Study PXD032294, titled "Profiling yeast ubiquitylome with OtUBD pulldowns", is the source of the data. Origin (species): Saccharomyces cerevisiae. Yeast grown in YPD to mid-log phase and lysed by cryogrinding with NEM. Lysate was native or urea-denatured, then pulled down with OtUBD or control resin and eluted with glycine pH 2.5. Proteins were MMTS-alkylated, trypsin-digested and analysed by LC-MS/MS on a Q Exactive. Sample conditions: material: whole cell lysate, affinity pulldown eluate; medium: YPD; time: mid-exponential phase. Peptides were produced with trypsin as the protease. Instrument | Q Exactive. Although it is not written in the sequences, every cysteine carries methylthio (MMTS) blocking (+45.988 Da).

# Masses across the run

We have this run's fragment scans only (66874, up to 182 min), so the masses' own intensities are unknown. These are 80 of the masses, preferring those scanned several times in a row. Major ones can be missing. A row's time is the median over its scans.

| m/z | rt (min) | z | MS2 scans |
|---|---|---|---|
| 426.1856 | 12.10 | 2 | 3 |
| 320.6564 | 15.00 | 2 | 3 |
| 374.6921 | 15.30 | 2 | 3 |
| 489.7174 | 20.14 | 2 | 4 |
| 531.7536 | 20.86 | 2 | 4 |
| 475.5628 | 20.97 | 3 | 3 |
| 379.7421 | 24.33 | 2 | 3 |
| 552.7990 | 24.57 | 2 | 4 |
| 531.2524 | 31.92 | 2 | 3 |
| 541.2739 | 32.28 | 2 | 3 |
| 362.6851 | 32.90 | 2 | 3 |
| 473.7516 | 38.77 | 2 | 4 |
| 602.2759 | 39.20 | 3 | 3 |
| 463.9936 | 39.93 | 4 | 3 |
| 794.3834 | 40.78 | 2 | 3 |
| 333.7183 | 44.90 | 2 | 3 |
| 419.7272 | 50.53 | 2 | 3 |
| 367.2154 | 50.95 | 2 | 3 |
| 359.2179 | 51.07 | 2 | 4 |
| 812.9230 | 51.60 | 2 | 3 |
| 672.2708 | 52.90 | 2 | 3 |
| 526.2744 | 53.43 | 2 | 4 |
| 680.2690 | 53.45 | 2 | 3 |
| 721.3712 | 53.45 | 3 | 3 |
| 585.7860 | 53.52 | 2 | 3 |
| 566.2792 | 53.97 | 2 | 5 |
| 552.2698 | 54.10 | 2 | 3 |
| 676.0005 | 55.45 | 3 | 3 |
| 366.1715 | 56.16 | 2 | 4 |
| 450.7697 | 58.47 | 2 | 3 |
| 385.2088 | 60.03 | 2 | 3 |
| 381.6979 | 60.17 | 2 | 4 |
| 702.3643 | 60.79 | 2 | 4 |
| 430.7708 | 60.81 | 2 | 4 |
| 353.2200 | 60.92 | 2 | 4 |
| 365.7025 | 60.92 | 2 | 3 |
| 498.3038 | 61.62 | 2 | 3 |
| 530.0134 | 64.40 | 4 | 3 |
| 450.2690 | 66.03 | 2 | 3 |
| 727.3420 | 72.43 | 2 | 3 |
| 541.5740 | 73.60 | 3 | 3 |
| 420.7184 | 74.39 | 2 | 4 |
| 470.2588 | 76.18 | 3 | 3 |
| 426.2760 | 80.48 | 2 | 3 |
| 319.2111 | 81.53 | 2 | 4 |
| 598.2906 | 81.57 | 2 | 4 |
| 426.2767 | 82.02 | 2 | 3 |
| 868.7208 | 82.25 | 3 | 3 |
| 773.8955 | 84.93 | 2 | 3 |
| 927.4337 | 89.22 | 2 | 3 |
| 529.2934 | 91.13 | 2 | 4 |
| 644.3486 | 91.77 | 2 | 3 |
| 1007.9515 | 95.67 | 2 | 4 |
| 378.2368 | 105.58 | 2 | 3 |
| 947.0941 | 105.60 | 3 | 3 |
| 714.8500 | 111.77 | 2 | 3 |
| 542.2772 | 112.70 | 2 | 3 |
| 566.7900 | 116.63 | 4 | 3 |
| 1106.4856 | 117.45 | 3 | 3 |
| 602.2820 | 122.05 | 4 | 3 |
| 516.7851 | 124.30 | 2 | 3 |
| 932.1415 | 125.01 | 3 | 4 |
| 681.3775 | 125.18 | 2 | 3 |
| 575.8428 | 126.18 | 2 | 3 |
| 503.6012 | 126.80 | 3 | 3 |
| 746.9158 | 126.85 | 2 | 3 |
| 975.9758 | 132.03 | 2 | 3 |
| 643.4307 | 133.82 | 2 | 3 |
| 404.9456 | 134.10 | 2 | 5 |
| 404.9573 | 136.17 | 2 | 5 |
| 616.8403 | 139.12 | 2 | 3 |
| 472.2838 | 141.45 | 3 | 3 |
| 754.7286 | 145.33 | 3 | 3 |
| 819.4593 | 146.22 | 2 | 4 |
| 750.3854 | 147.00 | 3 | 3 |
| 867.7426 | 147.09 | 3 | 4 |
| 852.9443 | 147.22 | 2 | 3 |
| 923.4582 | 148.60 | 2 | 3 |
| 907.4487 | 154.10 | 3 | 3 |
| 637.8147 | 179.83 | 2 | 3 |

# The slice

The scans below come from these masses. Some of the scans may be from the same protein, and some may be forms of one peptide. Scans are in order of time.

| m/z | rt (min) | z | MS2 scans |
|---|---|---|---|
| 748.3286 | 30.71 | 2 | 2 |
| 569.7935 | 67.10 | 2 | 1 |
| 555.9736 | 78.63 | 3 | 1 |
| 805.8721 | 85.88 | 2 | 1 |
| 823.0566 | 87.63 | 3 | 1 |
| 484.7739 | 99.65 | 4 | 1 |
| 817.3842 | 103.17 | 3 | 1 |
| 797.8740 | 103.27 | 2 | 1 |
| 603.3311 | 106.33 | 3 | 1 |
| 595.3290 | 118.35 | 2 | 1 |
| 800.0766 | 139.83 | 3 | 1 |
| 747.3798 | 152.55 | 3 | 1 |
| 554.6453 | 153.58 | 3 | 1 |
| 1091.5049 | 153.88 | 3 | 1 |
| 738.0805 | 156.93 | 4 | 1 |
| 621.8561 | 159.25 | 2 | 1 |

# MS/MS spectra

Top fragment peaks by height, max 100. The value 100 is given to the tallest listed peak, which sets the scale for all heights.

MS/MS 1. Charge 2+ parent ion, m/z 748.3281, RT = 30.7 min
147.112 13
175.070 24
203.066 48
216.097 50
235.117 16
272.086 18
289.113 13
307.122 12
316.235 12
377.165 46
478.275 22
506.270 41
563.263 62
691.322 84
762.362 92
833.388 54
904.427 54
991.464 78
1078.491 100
Leading candidate: DSSQSSAAAGASVDDK
P(correct): 99%
Protein: 26S proteasome regulatory subunit RPN6 (RPN6, Q12377)
Identified fragments:
| m/z | ion |
|---|---|
| 147.112 | y1 |
| 175.070 | a2 |
| 203.066 | b2 |
| 216.097 | int. SQ |
| 272.086 | b3-H2O |
| 377.165 | y3 |
| 563.263 | y5 |
| 691.322 | y7 |
| 762.362 | y8 |
| 833.388 | y9 |
| 904.427 | y10 |
| 991.464 | y11 |
| 1078.491 | y12 |

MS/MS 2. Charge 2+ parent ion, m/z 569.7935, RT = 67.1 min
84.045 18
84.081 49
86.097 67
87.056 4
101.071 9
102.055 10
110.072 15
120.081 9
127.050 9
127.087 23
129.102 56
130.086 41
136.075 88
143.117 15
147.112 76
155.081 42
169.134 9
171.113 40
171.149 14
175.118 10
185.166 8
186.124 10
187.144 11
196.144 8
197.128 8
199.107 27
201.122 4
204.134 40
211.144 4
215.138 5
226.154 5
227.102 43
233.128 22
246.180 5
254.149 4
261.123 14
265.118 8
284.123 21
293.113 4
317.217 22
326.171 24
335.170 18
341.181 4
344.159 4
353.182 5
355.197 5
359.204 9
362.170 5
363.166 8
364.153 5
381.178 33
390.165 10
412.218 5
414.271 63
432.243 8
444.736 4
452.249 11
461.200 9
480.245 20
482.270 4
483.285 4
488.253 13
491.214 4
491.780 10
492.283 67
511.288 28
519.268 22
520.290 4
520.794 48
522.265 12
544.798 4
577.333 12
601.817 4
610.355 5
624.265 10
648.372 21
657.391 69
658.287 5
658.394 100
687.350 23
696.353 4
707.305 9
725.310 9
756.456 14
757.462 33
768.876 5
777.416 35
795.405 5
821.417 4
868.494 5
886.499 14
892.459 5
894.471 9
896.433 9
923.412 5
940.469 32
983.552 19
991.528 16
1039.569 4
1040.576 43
Leading candidate: TPYEAYPIGK
P(correct): 99%
Protein: Axial budding pattern protein 2 (AXL2, P38928)
Identified fragments:
| m/z | ion |
|---|---|
| 84.045 | imm(E-H2O) |
| 84.081 | imm(K-NH3) |
| 86.097 | imm(L/I) |
| 102.055 | imm(E) |
| 129.102 | y1-H2O |
| 130.086 | y1-NH3 |
| 136.075 | imm(Y) |
| 147.112 | y1 |
| 171.113 | a2 |
| 186.124 | y2-H2O |
| 199.107 | b2 |
| 204.134 | y2 |
| 317.217 | y3 |
| 344.159 | b3-H2O |
| 362.170 | b3 |
| 390.165 | int. PYE |
| 414.271 | y4 |
| 461.200 | int. PYEA |
| 491.214 | b4 |
| 519.268 | y9(2+) |
| 577.333 | y5 |
| 624.265 | int. PYEAY |
| 648.372 | y6 |
| 707.305 | b6-H2O |
| 725.310 | b6 |
| 777.416 | y7 |
| 940.469 | y8 |

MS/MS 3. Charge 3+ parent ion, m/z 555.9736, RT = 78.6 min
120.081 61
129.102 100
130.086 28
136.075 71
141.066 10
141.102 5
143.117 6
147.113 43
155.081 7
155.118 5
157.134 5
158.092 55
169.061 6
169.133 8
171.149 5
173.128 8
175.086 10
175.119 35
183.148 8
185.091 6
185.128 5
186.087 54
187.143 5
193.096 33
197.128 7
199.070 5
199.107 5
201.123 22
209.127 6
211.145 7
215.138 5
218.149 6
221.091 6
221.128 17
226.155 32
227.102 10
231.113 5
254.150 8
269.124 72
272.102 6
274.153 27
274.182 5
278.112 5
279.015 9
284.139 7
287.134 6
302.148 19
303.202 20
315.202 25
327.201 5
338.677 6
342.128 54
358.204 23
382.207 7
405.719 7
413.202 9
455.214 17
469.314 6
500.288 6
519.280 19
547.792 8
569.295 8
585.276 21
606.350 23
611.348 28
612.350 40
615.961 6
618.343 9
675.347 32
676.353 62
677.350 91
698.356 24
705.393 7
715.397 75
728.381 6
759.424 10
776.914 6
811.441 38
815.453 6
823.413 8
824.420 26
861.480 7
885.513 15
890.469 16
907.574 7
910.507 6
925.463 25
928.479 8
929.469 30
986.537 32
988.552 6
Leading candidate: LPEDPKTGLPVTDGVK
P(correct): 99%
Protein: Oxygen-dependent coproporphyrinogen-III oxidase (HEM13, P11353)
Identified fragments:
| m/z | ion |
|---|---|
| 129.102 | y1-H2O |
| 130.086 | y1-NH3 |
| 147.113 | y1 |
| 183.148 | a2 |
| 211.145 | b2 |
| 303.202 | y3 |
| 327.201 | int. PKT |
| 342.128 | int. PED |
| 358.204 | y7(2+) |
| 382.207 | b7-H2O(2+) |
| 413.202 | int. PVTD |
| 455.214 | b4 |
| 519.280 | y5 |
| 569.295 | int. PVTDGV |
| 606.350 | y12(2+) |
| 618.343 | y6 |
| 715.397 | y7 |
| 728.381 | y14(2+) |
| 776.914 | y15(2+) |
| 811.441 | y8-NH3 |
| 885.513 | y9 |
| 986.537 | y10 |

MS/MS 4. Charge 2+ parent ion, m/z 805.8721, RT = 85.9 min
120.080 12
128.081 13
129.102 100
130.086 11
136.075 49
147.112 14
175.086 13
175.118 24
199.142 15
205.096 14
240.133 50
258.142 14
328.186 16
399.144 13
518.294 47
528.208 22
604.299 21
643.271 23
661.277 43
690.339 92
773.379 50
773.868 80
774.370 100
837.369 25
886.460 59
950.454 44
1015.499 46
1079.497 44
Leading candidate: [-17.0265]-QYEKELM[+15.9949]GDELTR
P(correct): 99%
Protein: 26S proteasome regulatory subunit RPN6 (RPN6, Q12377)
Identified fragments:
| m/z | ion |
|---|---|
| 136.075 | imm(Y) |
| 175.118 | y1 |
| 240.133 | int. EK-H2O |
| 258.142 | int. EK |
| 518.294 | y4 |
| 604.299 | y10(2+) |
| 643.271 | b5-H2O |
| 661.277 | b5 |
| 690.339 | y6 |
| 773.379 | y7-CH4SO |
| 773.868 | parent-CH4SO(2+) |
| 774.370 | b6 |
| 837.369 | y7 |
| 886.460 | y8-CH4SO |
| 950.454 | y8 |
| 1015.499 | y9-CH4SO |
| 1079.497 | y9 |

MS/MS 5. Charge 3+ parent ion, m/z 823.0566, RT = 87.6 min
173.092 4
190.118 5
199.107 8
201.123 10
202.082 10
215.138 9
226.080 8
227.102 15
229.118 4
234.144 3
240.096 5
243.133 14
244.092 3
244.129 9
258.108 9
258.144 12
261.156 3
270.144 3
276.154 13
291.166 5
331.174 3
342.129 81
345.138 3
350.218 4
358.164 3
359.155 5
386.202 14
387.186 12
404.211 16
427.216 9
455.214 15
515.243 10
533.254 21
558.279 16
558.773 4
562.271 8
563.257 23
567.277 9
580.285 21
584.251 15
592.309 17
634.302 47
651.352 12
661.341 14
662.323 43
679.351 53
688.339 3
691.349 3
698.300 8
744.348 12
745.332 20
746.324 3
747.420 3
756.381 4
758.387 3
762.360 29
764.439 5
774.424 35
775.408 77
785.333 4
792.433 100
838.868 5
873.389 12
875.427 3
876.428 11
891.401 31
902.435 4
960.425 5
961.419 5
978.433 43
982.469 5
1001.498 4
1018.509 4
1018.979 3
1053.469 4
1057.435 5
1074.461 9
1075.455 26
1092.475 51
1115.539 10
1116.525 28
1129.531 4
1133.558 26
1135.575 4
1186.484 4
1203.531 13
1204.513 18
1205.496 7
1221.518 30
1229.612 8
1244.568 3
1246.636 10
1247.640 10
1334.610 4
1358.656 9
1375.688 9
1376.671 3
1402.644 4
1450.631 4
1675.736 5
Leading candidate: QSNLHVIPEDLENSEQTEQEK
P(correct): 99%
Protein: S-adenosylmethionine permease SAM3 (SAM3, Q08986)
Identified fragments:
| m/z | ion |
|---|---|
| 199.107 | int. PE-CO |
| 201.123 | int. DL-CO |
| 202.082 | int. SN |
| 215.138 | int. LE-CO |
| 226.080 | int. EN-H2O |
| 227.102 | int. PE |
| 229.118 | int. DL |
| 240.096 | int. EQ-H2O |
| 243.133 | int. LE |
| 244.092 | int. EN |
| 258.108 | int. EQ |
| 258.144 | y2-H2O |
| 276.154 | y2 |
| 331.174 | b6-H2O(2+) |
| 342.129 | int. PED |
| 345.138 | int. SEQ |
| 350.218 | int. LHV |
| 359.155 | int. EQT |
| 386.202 | y3-H2O |
| 387.186 | y3-NH3 |
| 404.211 | y3 |
| 455.214 | int. IPED |
| 515.243 | y4-H2O |
| 533.254 | y4 |
| 558.279 | b10-H2O(2+) |
| 558.773 | b10-NH3(2+) |
| 562.271 | b5-H2O |
| 563.257 | b5-NH3 |
| 567.277 | b10(2+) |
| 580.285 | b5 |
| 584.251 | int. PEDLE |
| 634.302 | y5 |
| 651.352 | a6 |
| 661.341 | b6-H2O |
| 662.323 | b6-NH3 |
| 679.351 | b6 |
| 688.339 | b12(2+) |
| 698.300 | int. PEDLEN |
| 744.348 | y6-H2O |
| 745.332 | y6-NH3 |
| 762.360 | y6 |
| 764.439 | a7 |
| 774.424 | b7-H2O |
| 775.408 | b7-NH3 |
| 792.433 | b7 |
| 873.389 | y7-H2O |
| 891.401 | y7 |
| 960.425 | y8-H2O |
| 978.433 | y8 |
| 1001.498 | b9-NH3 |
| 1074.461 | y9-H2O |
| 1075.455 | y9-NH3 |
| 1092.475 | y9 |
| 1115.539 | b10-H2O |
| 1116.525 | b10-NH3 |
| 1133.558 | b10 |
| 1221.518 | y10 |
| 1229.612 | b11-NH3 |
| 1246.636 | b11 |
| 1247.640 | b11+i |
| 1334.610 | y11 |
| 1358.656 | b12-NH3 |
| 1375.688 | b12 |
| 1675.736 | y14 |

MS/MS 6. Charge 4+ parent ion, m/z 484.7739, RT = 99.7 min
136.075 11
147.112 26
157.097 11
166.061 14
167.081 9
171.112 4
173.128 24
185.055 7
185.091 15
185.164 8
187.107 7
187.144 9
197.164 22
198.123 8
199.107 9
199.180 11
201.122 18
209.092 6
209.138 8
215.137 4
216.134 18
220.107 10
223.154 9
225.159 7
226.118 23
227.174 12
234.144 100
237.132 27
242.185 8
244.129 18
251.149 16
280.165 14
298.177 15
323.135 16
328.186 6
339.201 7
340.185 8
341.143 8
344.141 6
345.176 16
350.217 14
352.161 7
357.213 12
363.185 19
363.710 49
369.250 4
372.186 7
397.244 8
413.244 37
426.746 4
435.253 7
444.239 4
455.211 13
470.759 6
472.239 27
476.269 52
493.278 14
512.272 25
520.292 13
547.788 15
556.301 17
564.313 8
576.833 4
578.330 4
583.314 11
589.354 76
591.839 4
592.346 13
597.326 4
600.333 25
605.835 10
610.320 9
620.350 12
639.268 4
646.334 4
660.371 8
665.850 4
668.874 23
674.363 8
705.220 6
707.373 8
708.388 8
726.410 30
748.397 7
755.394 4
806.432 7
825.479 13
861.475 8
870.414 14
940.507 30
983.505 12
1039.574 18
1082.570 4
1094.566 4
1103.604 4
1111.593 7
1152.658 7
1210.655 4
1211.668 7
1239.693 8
Leading candidate: KLDDKPSLVDVHLLESK
P(correct): 99%
Protein: 26S proteasome regulatory subunit RPN6 (RPN6, Q12377)
Identified fragments:
| m/z | ion |
|---|---|
| 147.112 | y1 |
| 157.097 | int. PS-CO |
| 167.081 | int. PS-H2O |
| 173.128 | int. SL-CO |
| 185.091 | int. PS |
| 199.180 | int. LL-CO |
| 201.122 | int. SL |
| 209.138 | int. VH-CO |
| 216.134 | y2-H2O |
| 223.154 | int. HL-CO |
| 225.159 | b2-NH3 |
| 227.174 | int. LL |
| 234.144 | y2 |
| 237.132 | int. VH |
| 242.185 | b2 |
| 244.129 | int. DK |
| 251.149 | int. HL |
| 280.165 | int. PSL-H2O |
| 298.177 | int. PSL |
| 328.186 | int. LVD |
| 339.201 | b3-H2O |
| 340.185 | b3-NH3 |
| 344.141 | int. LDD |
| 345.176 | y3-H2O |
| 350.217 | int. VHL |
| 352.161 | int. DVH |
| 357.213 | b3 |
| 363.185 | y3 |
| 363.710 | y6(2+) |
| 397.244 | int. PSLV |
| 413.244 | y7(2+) |
| 455.211 | b4-NH3 |
| 470.759 | y8(2+) |
| 472.239 | b4 |
| 476.269 | y4 |
| 493.278 | int. HLLE |
| 512.272 | int. PSLVD |
| 520.292 | y9(2+) |
| 547.788 | b10-NH3(2+) |
| 556.301 | b10(2+) |
| 576.833 | y10(2+) |
| 589.354 | y5 |
| 597.326 | b16(3+) |
| 600.333 | b5 |
| 605.835 | b11(2+) |
| 620.350 | y11(2+) |
| 665.850 | b12-NH3(2+) |
| 668.874 | y12(2+) |
| 674.363 | b12(2+) |
| 726.410 | y6 |
| 825.479 | y7 |
| 940.507 | y8 |
| 1039.574 | y9 |
| 1094.566 | b10-NH3 |
| 1111.593 | b10 |
| 1152.658 | y10 |
| 1210.655 | b11 |
| 1239.693 | y11 |

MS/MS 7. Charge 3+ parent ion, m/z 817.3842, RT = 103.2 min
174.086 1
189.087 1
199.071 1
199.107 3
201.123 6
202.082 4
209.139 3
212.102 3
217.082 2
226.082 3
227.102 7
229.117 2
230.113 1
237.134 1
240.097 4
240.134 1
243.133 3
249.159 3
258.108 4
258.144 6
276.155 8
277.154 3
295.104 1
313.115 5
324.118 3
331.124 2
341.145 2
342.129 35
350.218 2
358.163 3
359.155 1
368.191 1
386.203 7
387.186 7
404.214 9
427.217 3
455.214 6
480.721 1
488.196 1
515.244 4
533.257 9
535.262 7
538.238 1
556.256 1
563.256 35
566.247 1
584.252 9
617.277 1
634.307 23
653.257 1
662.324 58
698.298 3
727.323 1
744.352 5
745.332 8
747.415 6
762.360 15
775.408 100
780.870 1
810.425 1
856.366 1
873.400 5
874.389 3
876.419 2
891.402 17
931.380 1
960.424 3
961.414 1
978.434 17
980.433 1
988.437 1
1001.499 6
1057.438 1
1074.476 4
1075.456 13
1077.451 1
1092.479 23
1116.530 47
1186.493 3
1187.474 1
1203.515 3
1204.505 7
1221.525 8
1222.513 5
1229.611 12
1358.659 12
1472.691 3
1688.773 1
Compared with scan 5, the neutral mass is about 17.02 Da lighter. The peaks in common include scan 5's y3, y4, y5, y6, y7, y8, y9 and y10. Shifted by that mass: scan 5's b5 to 563.256, b6 to 662.324, b7 to 775.408, b10 to 1116.530, b11 to 1229.611.
Leading candidate: [-17.0265]-QSNLHVIPEDLENSEQTEQEK
P(correct): 99%
Protein: S-adenosylmethionine permease SAM3 (SAM3, Q08986)
Identified fragments:
| m/z | ion |
|---|---|
| 174.086 | int. SN-CO |
| 189.087 | int. SE-CO |
| 199.071 | b2 |
| 199.107 | int. PE-CO |
| 201.123 | int. DL-CO |
| 202.082 | int. SN |
| 209.139 | int. HV-CO |
| 212.102 | int. QT-H2O |
| 217.082 | int. SE |
| 227.102 | int. PE |
| 229.117 | int. DL |
| 230.113 | int. QT |
| 237.134 | int. HV |
| 240.097 | int. EQ-H2O |
| 243.133 | int. LE |
| 258.108 | int. EQ |
| 258.144 | y2-H2O |
| 276.155 | y2 |
| 295.104 | b3-H2O |
| 313.115 | b3 |
| 324.118 | int. PED-H2O |
| 331.124 | int. ENS |
| 341.145 | int. EQT-H2O |
| 342.129 | int. PED |
| 350.218 | int. LHV |
| 358.163 | int. EDL |
| 359.155 | int. EQT |
| 386.203 | y3-H2O |
| 387.186 | y3-NH3 |
| 404.214 | y3 |
| 455.214 | int. IPED |
| 480.721 | y8-H2O(2+) |
| 488.196 | int. EQTE |
| 515.244 | y4-H2O |
| 533.257 | y4 |
| 535.262 | a5 |
| 563.256 | b5 |
| 584.252 | int. PEDLE |
| 617.277 | y5-NH3 |
| 634.307 | y5 |
| 662.324 | b6 |
| 698.298 | int. PEDLEN |
| 744.352 | y6-H2O |
| 745.332 | y6-NH3 |
| 747.415 | a7 |
| 762.360 | y6 |
| 775.408 | b7 |
| 873.400 | y7-H2O |
| 891.402 | y7 |
| 960.424 | y8-H2O |
| 961.414 | y8-NH3 |
| 978.434 | y8 |
| 1001.499 | b9 |
| 1074.476 | y9-H2O |
| 1075.456 | y9-NH3 |
| 1092.479 | y9 |
| 1116.530 | b10 |
| 1203.515 | y10-H2O |
| 1204.505 | y10-NH3 |
| 1221.525 | y10 |
| 1229.611 | b11 |
| 1358.659 | b12 |
| 1472.691 | b13 |
| 1688.773 | b15 |

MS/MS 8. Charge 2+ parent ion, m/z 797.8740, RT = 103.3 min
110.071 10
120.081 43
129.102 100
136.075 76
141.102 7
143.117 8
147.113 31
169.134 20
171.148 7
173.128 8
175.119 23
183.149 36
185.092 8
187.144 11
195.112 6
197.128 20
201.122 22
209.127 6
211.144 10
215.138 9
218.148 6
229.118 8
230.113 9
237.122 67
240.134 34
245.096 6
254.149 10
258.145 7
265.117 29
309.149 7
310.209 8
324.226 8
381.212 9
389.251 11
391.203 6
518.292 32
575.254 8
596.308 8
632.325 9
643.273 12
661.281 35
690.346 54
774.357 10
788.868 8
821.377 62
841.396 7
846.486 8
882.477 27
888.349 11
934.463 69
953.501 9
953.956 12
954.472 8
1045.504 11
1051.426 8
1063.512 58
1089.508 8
Against scan 4, this peptide measures about 16.00 Da lighter. The peaks in common include that scan's b5, b6, y1, y4 and y6. Moved by the same mass, divided by the ion's charge: that scan's y7 to 821.377, y8 to 934.463, y9 to 1063.512, y10(2+) to 596.308.
Leading candidate: [-17.0265]-QYEKELMGDELTR
P(correct): 99%
Protein: 26S proteasome regulatory subunit RPN6 (RPN6, Q12377)
Identified fragments:
| m/z | ion |
|---|---|
| 136.075 | imm(Y) |
| 175.119 | y1 |
| 187.144 | int. LT-CO |
| 197.128 | int. LT-H2O |
| 215.138 | int. LT |
| 240.134 | int. EK-H2O |
| 258.145 | int. EK |
| 389.251 | y3 |
| 518.292 | y4 |
| 596.308 | y10(2+) |
| 643.273 | b5-H2O |
| 661.281 | b5 |
| 690.346 | y6 |
| 774.357 | b6 |
| 788.868 | parent-H2O(2+) |
| 821.377 | y7 |
| 934.463 | y8 |
| 1045.504 | y9-H2O |
| 1063.512 | y9 |

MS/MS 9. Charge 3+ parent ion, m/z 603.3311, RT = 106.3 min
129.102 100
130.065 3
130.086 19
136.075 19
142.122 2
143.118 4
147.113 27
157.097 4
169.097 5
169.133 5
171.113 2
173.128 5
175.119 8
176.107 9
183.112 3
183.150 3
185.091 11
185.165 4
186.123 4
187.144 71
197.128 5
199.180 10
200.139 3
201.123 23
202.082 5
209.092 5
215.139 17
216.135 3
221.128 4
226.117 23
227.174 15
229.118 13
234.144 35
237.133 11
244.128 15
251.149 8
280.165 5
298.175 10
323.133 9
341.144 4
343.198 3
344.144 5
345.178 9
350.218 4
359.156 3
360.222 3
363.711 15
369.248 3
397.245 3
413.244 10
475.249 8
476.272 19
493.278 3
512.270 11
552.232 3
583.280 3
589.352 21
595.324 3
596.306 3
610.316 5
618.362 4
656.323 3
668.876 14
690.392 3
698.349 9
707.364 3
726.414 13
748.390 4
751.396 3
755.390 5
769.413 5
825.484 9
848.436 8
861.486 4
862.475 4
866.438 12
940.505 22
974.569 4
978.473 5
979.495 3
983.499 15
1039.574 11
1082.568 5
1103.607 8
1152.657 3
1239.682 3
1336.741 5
Against scan 6, the neutral mass is about 128.10 Da lighter. The peaks in common include that scan's y6(2+), y7, y7(2+), y8, y9, y10, y11 and y12(2+). Shifted by that mass, divided by the ion's charge: scan 6's b3 to 229.118 (b2 here), b4 to 344.144 (b3 here), b10 to 983.499 (b9 here), b11 to 1082.568 (b10 here), b12(2+) to 610.316 (b11(2+) here).
Leading candidate: LDDKPSLVDVHLLESK
P(correct): 99%
Protein: 26S proteasome regulatory subunit RPN6 (RPN6, Q12377)
Identified fragments:
| m/z | ion |
|---|---|
| 129.102 | y1-H2O |
| 130.086 | y1-NH3 |
| 147.113 | y1 |
| 201.123 | a2 |
| 216.135 | y2-H2O |
| 229.118 | b2 |
| 234.144 | y2 |
| 280.165 | int. PSL-H2O |
| 298.175 | int. PSL |
| 344.144 | b3 |
| 345.178 | y3-H2O |
| 350.218 | int. VHL |
| 359.156 | int. DDK |
| 363.711 | y6(2+) |
| 397.245 | int. PSLV |
| 413.244 | y7(2+) |
| 476.272 | y4 |
| 493.278 | int. HLLE |
| 512.270 | int. PSLVD |
| 589.352 | y5 |
| 610.316 | b11(2+) |
| 656.323 | b6 |
| 668.876 | y12(2+) |
| 726.414 | y6 |
| 751.396 | b7-H2O |
| 769.413 | b7 |
| 825.484 | y7 |
| 940.505 | y8 |
| 983.499 | b9 |
| 1039.574 | y9 |
| 1082.568 | b10 |
| 1152.657 | y10 |
| 1239.682 | y11 |
| 1336.741 | y12 |

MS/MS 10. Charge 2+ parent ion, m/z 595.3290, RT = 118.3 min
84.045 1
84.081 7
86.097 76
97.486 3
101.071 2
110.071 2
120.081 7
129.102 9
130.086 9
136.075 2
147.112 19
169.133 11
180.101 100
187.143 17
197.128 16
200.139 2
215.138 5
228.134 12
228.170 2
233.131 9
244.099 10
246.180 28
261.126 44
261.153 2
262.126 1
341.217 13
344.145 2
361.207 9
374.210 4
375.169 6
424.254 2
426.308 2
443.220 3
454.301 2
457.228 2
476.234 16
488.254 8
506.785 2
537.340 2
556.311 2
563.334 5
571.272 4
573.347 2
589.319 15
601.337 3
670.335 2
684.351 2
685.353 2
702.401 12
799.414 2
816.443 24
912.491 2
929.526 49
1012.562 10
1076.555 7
Leading candidate: IM[+15.9949]LNLIDDVK
P(correct): 99%
Protein: 26S proteasome regulatory subunit RPN6 (RPN6, Q12377)
Identified fragments:
| m/z | ion |
|---|---|
| 84.081 | imm(K-NH3) |
| 86.097 | imm(L/I) |
| 129.102 | y1-H2O |
| 130.086 | y1-NH3 |
| 147.112 | y1 |
| 197.128 | b2-CH4SO |
| 200.139 | int. LN-CO |
| 228.134 | int. LN |
| 228.170 | y2-H2O |
| 233.131 | a2 |
| 246.180 | y2 |
| 261.126 | b2 |
| 341.217 | int. LNL |
| 344.145 | int. IDD |
| 361.207 | y3 |
| 374.210 | b3 |
| 375.169 | int. M[+15.9949]LN |
| 424.254 | b4-CH4SO |
| 454.301 | int. LNLI |
| 457.228 | int. LIDD |
| 476.234 | y4 |
| 488.254 | b4 |
| 537.340 | b5-CH4SO |
| 589.319 | y5 |
| 601.337 | b5 |
| 702.401 | y6 |
| 799.414 | y7-NH3 |
| 816.443 | y7 |
| 929.526 | y8 |
| 1012.562 | y9-CH4SO |
| 1076.555 | y9 |

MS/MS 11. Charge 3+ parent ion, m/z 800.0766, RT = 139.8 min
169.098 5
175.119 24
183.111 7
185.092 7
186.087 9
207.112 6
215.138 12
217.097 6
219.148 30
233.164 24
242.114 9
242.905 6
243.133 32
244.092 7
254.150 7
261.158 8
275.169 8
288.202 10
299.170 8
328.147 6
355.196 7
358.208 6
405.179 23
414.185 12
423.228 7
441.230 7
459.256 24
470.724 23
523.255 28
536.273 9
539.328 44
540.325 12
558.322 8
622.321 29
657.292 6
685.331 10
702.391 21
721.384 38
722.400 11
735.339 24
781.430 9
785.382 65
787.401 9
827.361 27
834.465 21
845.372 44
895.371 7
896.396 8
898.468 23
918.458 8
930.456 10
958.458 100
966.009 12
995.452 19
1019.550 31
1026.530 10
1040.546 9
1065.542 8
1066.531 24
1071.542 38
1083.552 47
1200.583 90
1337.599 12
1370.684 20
Leading candidate: RNEQETSILELGQLYVTM[+15.9949]GAK with an M+2 precursor
P(correct): 99%
Protein: 26S proteasome regulatory subunit RPN6 (RPN6, Q12377)
Identified fragments:
| m/z | ion |
|---|---|
| 186.087 | int. GQ |
| 215.138 | int. LE-CO |
| 243.133 | int. LE |
| 244.092 | int. NE |
| 275.169 | y3 |
| 299.170 | int. LGQ |
| 358.208 | y4-CH4SO |
| 405.179 | y4-NH3 |
| 414.185 | b7-H2O(2+) |
| 441.230 | y8-NH3(2+) |
| 459.256 | y5-CH4SO |
| 470.724 | b8-H2O(2+) |
| 523.255 | y5 |
| 536.273 | b9(2+) |
| 558.322 | y6-CH4SO |
| 622.321 | y6 |
| 657.292 | b5 |
| 721.384 | y7-CH4SO |
| 785.382 | y7 |
| 827.361 | b7-H2O |
| 834.465 | y8-CH4SO |
| 845.372 | b7 |
| 898.468 | y8 |
| 930.456 | a8 |
| 958.458 | b8 |
| 1019.550 | y10-CH4SO |
| 1026.530 | y9 |
| 1065.542 | y10-H2O |
| 1066.531 | y10-NH3 |
| 1071.542 | b9 |
| 1083.552 | y10 |
| 1200.583 | b10 |
| 1370.684 | b12 |

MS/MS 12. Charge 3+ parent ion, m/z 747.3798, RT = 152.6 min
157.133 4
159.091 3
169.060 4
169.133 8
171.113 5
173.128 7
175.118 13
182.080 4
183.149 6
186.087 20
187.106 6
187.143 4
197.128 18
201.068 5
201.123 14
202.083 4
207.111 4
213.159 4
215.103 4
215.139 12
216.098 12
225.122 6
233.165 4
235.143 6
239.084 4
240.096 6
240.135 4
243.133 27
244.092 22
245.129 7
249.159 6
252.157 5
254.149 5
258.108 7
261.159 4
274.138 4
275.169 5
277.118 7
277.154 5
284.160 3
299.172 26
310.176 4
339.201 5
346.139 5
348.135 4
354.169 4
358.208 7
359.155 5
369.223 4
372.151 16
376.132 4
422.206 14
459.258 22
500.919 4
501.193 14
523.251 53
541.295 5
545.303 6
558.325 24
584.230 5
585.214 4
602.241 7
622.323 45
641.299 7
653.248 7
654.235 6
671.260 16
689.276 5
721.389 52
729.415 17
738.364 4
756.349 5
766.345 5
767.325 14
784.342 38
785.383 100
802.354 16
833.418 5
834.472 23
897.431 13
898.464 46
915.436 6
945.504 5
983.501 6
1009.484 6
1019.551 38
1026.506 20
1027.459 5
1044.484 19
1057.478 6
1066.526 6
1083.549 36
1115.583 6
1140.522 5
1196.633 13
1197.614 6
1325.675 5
Leading candidate: NEQETSILELGQLYVTM[+15.9949]GAK
P(correct): 90%
Protein: 26S proteasome regulatory subunit RPN6 (RPN6, Q12377)
Identified fragments:
| m/z | ion |
|---|---|
| 171.113 | int. LG |
| 186.087 | int. GQ |
| 201.123 | y2-NH3 |
| 215.139 | int. LE-CO |
| 216.098 | a2 |
| 225.122 | int. LE-H2O |
| 240.096 | int. EQ-H2O |
| 243.133 | int. LE |
| 244.092 | b2 |
| 249.159 | int. LY-CO |
| 258.108 | int. EQ |
| 275.169 | y3 |
| 277.154 | int. LY |
| 299.172 | int. LGQ |
| 358.208 | y4-CH4SO |
| 359.155 | int. QET |
| 372.151 | b3 |
| 422.206 | y4 |
| 459.258 | y5-CH4SO |
| 501.193 | b4 |
| 523.251 | y5 |
| 558.325 | y6-CH4SO |
| 584.230 | b5-H2O |
| 585.214 | b5-NH3 |
| 602.241 | b5 |
| 622.323 | y6 |
| 671.260 | b6-H2O |
| 689.276 | b6 |
| 721.389 | y7-CH4SO |
| 784.342 | b7-H2O |
| 785.383 | y7 |
| 802.354 | b7 |
| 834.472 | y8-CH4SO |
| 897.431 | b8-H2O |
| 898.464 | y8 |
| 915.436 | b8 |
| 1019.551 | y10-CH4SO |
| 1027.459 | b9-NH3 |
| 1044.484 | b9 |
| 1066.526 | y10-NH3 |
| 1083.549 | y10 |
| 1196.633 | y11 |
| 1325.675 | y12 |

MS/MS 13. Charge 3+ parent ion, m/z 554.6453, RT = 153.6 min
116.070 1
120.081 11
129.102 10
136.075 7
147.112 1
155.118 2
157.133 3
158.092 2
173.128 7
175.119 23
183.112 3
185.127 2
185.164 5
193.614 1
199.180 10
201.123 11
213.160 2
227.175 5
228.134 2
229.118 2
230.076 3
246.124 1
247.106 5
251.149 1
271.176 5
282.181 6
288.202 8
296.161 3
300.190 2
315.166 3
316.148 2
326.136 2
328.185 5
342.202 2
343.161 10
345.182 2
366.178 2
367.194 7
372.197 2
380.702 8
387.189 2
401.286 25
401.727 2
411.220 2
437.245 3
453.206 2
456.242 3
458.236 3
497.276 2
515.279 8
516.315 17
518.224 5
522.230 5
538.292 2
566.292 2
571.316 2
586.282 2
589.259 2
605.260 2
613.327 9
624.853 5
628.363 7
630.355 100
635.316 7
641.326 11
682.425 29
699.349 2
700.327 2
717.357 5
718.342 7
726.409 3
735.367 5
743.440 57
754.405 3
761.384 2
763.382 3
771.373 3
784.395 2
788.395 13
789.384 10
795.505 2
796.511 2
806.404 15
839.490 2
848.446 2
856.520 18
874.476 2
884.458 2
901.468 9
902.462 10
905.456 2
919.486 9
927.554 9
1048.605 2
Leading candidate: QYKDSLALINDLLR
P(correct): 99%
Protein: 26S proteasome regulatory subunit RPN6 (RPN6, Q12377)
Identified fragments:
| m/z | ion |
|---|---|
| 136.075 | imm(Y) |
| 157.133 | int. LA-CO |
| 158.092 | y1-NH3 |
| 173.128 | int. SL-CO |
| 175.119 | y1 |
| 183.112 | int. SL-H2O |
| 185.127 | int. LA |
| 199.180 | int. LI-CO |
| 201.123 | int. SL |
| 227.175 | int. LI |
| 228.134 | int. IN |
| 229.118 | int. DL |
| 230.076 | int. ND |
| 271.176 | y2-NH3 |
| 288.202 | y2 |
| 316.148 | int. DSL |
| 342.202 | int. DLL |
| 343.161 | int. IND |
| 387.189 | int. DSLA |
| 401.286 | y3 |
| 456.242 | int. LIND |
| 516.315 | y4 |
| 518.224 | b4-NH3 |
| 605.260 | b5-NH3 |
| 613.327 | y5-NH3 |
| 630.355 | y5 |
| 717.357 | b6-H2O |
| 718.342 | b6-NH3 |
| 726.409 | y6-NH3 |
| 735.367 | b6 |
| 743.440 | y6 |
| 788.395 | b7-H2O |
| 789.384 | b7-NH3 |
| 806.404 | b7 |
| 839.490 | y7-NH3 |
| 856.520 | y7 |
| 901.468 | b8-H2O |
| 902.462 | b8-NH3 |
| 919.486 | b8 |
| 927.554 | y8 |

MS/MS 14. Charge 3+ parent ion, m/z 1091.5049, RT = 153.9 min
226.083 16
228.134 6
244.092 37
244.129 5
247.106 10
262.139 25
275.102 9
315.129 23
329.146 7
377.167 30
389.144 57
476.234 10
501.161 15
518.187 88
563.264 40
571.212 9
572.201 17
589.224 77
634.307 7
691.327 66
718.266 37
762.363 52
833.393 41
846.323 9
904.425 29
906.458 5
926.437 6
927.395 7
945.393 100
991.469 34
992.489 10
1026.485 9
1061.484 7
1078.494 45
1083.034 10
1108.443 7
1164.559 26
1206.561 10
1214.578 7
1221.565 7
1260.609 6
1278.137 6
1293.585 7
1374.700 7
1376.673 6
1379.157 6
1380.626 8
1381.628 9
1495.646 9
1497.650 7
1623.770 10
Compared with scan 1, this peptide measures about 1776.85 Da heavier. Shared peaks include that scan's y3, y5, y7, y8, y9, y10, y11 and y12.
Leading candidate: [-17.0265]-QYNEAEQVYLSLLDKDSSQSSAAAGASVDDK
P(correct): 99%
Protein: 26S proteasome regulatory subunit RPN6 (RPN6, Q12377)
Identified fragments:
| m/z | ion |
|---|---|
| 226.083 | int. NE-H2O |
| 228.134 | int. QV |
| 244.092 | int. NE |
| 244.129 | y2-H2O |
| 247.106 | a2 |
| 262.139 | y2 |
| 275.102 | b2 |
| 315.129 | int. NEA |
| 329.146 | int. AEQ |
| 377.167 | y3 |
| 389.144 | b3 |
| 476.234 | y4 |
| 501.161 | b4-NH3 |
| 518.187 | b4 |
| 563.264 | y5 |
| 571.212 | b5-H2O |
| 572.201 | b5-NH3 |
| 589.224 | b5 |
| 634.307 | y6 |
| 691.327 | y7 |
| 718.266 | b6 |
| 762.363 | y8 |
| 833.393 | y9 |
| 846.323 | b7 |
| 904.425 | y10 |
| 926.437 | y19(2+) |
| 927.395 | b8-H2O |
| 945.393 | b8 |
| 991.469 | y11 |
| 1026.485 | y21(2+) |
| 1061.484 | y12-NH3 |
| 1078.494 | y12 |
| 1083.034 | y22(2+) |
| 1108.443 | b9 |
| 1164.559 | y23(2+) |
| 1206.561 | y13 |
| 1278.137 | y25(2+) |
| 1293.585 | y14 |
| 1380.626 | y15 |
| 1381.628 | y15+i |
| 1495.646 | y16 |
| 1497.650 | b29-NH3(2+) |

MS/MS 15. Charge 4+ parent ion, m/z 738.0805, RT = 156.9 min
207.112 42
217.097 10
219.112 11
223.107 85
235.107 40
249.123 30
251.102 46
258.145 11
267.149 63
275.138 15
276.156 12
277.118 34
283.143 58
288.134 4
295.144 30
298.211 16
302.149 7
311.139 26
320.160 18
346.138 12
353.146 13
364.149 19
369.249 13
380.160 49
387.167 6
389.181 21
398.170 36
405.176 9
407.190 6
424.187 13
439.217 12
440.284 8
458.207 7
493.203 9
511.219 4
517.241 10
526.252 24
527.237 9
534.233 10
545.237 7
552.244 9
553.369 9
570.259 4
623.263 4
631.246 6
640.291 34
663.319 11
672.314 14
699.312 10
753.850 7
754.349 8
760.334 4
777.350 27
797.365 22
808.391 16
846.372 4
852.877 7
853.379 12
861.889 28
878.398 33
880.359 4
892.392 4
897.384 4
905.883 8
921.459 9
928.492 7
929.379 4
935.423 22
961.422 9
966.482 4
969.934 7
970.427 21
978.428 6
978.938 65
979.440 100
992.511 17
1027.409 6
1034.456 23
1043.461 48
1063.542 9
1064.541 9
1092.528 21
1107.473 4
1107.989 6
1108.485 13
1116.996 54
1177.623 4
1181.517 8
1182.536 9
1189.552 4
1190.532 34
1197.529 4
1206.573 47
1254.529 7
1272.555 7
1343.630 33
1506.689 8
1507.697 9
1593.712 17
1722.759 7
Leading candidate: TAFSYFFESFESYHNLTTHNSYEK
P(correct): 99%
Protein: 26S proteasome regulatory subunit RPN6 (RPN6, Q12377)
Identified fragments:
| m/z | ion |
|---|---|
| 207.112 | int. FS-CO |
| 217.097 | int. FS-H2O |
| 219.112 | int. AF |
| 223.107 | int. SY-CO |
| 235.107 | int. FS |
| 249.123 | int. FE-CO |
| 251.102 | int. SY |
| 258.145 | y2-H2O |
| 267.149 | int. FF-CO |
| 276.156 | y2 |
| 277.118 | int. FE |
| 283.143 | int. YF-CO |
| 295.144 | int. FF |
| 302.149 | b3-H2O |
| 311.139 | int. YF |
| 320.160 | b3 |
| 346.138 | int. FES-H2O |
| 364.149 | int. FES |
| 380.160 | int. FSY-H2O |
| 389.181 | y6(2+) |
| 398.170 | int. FSY |
| 407.190 | b4 |
| 424.187 | int. FFE |
| 439.217 | y3 |
| 458.207 | int. YFF |
| 511.219 | int. FFES |
| 526.252 | y4 |
| 545.237 | int. FSYF |
| 552.244 | b5-H2O |
| 570.259 | b5 |
| 623.263 | y5-NH3 |
| 640.291 | y5 |
| 663.319 | y11-H2O(2+) |
| 672.314 | y11(2+) |
| 699.312 | b6-H2O |
| 753.850 | y12(2+) |
| 754.349 | y12(2+)+i |
| 760.334 | y6-NH3 |
| 777.350 | y6 |
| 797.365 | y13(2+) |
| 846.372 | b7-H2O |
| 852.877 | y14-H2O(2+) |
| 853.379 | y14-NH3(2+) |
| 861.889 | y14(2+) |
| 878.398 | y7 |
| 929.379 | b15(2+) |
| 935.423 | y15(2+) |
| 961.422 | y8-H2O |
| 969.934 | y16-H2O(2+) |
| 970.427 | y16-NH3(2+) |
| 978.938 | y16(2+) |
| 979.440 | y8 |
| 1034.456 | y17-H2O(2+) |
| 1043.461 | y17(2+) |
| 1092.528 | y9 |
| 1107.989 | y18-H2O(2+) |
| 1108.485 | y18-NH3(2+) |
| 1116.996 | y18(2+) |
| 1181.517 | y19-H2O(2+) |
| 1189.552 | y10-NH3 |
| 1190.532 | y19(2+) |
| 1206.573 | y10 |
| 1343.630 | y11 |
| 1506.689 | y12 |
| 1507.697 | y12+i |
| 1593.712 | y13 |
| 1722.759 | y14 |

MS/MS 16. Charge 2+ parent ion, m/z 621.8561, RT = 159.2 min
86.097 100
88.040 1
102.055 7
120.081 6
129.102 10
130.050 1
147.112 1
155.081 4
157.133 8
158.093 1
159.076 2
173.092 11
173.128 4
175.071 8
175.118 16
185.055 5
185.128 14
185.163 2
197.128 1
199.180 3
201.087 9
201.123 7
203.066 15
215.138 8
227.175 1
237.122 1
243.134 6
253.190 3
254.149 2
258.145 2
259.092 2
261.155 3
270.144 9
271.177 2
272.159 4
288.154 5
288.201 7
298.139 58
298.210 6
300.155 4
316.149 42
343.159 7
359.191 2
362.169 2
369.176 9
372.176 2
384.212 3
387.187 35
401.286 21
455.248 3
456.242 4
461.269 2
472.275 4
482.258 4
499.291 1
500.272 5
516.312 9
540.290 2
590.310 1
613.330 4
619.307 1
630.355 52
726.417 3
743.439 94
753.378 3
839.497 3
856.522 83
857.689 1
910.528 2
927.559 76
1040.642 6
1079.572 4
Relative to scan 13, this peptide measures about 419.22 Da lighter. Shared peaks include that scan's y1, y2, y3, y4, y5, y6, y7 and y8. Moved by the same mass: that scan's b6 to 316.149 (b3 here), b7 to 387.187 (b4 here), b8 to 500.272 (b5 here).
Leading candidate: DSLALINDLLR
P(correct): 99%
Protein: 26S proteasome regulatory subunit RPN6 (RPN6, Q12377)
Identified fragments:
| m/z | ion |
|---|---|
| 86.097 | imm(L/I) |
| 88.040 | a1 |
| 157.133 | int. LA-CO |
| 158.093 | y1-NH3 |
| 173.128 | int. SL-CO |
| 175.071 | a2 |
| 175.118 | y1 |
| 185.055 | b2-H2O |
| 185.128 | int. LA |
| 199.180 | int. LI-CO |
| 201.123 | int. SL |
| 203.066 | b2 |
| 227.175 | int. LI |
| 254.149 | int. SLA-H2O |
| 271.177 | y2-NH3 |
| 272.159 | int. SLA |
| 288.154 | a3 |
| 288.201 | y2 |
| 298.139 | b3-H2O |
| 298.210 | int. LAL |
| 316.149 | b3 |
| 343.159 | int. IND |
| 359.191 | a4 |
| 369.176 | b4-H2O |
| 387.187 | b4 |
| 401.286 | y3 |
| 456.242 | int. LIND |
| 472.275 | a5 |
| 482.258 | b5-H2O |
| 499.291 | y4-NH3 |
| 500.272 | b5 |
| 516.312 | y4 |
| 613.330 | y5-NH3 |
| 630.355 | y5 |
| 726.417 | y6-NH3 |
| 743.439 | y6 |
| 839.497 | y7-NH3 |
| 856.522 | y7 |
| 910.528 | y8-NH3 |
| 927.559 | y8 |
| 1040.642 | y9 |

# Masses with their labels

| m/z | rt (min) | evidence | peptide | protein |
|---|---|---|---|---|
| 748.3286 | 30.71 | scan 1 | DSSQSSAAAGASVDDK | RPN6 |
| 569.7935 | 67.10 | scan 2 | TPYEAYPIGK | AXL2 |
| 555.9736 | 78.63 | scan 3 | LPEDPKTGLPVTDGVK | HEM13 |
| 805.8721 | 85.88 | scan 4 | [-17.0265]-QYEKELM[+15.9949]GDELTR | RPN6 |
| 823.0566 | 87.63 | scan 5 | QSNLHVIPEDLENSEQTEQEK | SAM3 |
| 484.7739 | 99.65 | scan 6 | KLDDKPSLVDVHLLESK | RPN6 |
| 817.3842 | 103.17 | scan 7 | [-17.0265]-QSNLHVIPEDLENSEQTEQEK | SAM3 |
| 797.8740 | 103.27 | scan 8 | [-17.0265]-QYEKELMGDELTR | RPN6 |
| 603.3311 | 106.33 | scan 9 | LDDKPSLVDVHLLESK | RPN6 |
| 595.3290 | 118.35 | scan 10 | IM[+15.9949]LNLIDDVK | RPN6 |
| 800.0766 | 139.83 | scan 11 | RNEQETSILELGQLYVTM[+15.9949]GAK with an M+2 precursor | RPN6 |
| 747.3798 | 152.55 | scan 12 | NEQETSILELGQLYVTM[+15.9949]GAK | RPN6 |
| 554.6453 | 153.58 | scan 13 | QYKDSLALINDLLR | RPN6 |
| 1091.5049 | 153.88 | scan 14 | [-17.0265]-QYNEAEQVYLSLLDKDSSQSSAAAGASVDDK | RPN6 |
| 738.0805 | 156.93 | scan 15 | TAFSYFFESFESYHNLTTHNSYEK | RPN6 |
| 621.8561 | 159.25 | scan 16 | DSLALINDLLR | RPN6 |

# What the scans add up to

- Scans 1, 4, 6, 8, 9, 10, 11, 12, 13, 14, 15 and 16: 11 peptides of 26S proteasome regulatory subunit RPN6 (RPN6, Q12377). These scans cover residues 19-49, 51-71, 150-163, 167-183, 234-257, 270-279 and 320-332 of its 434 residues.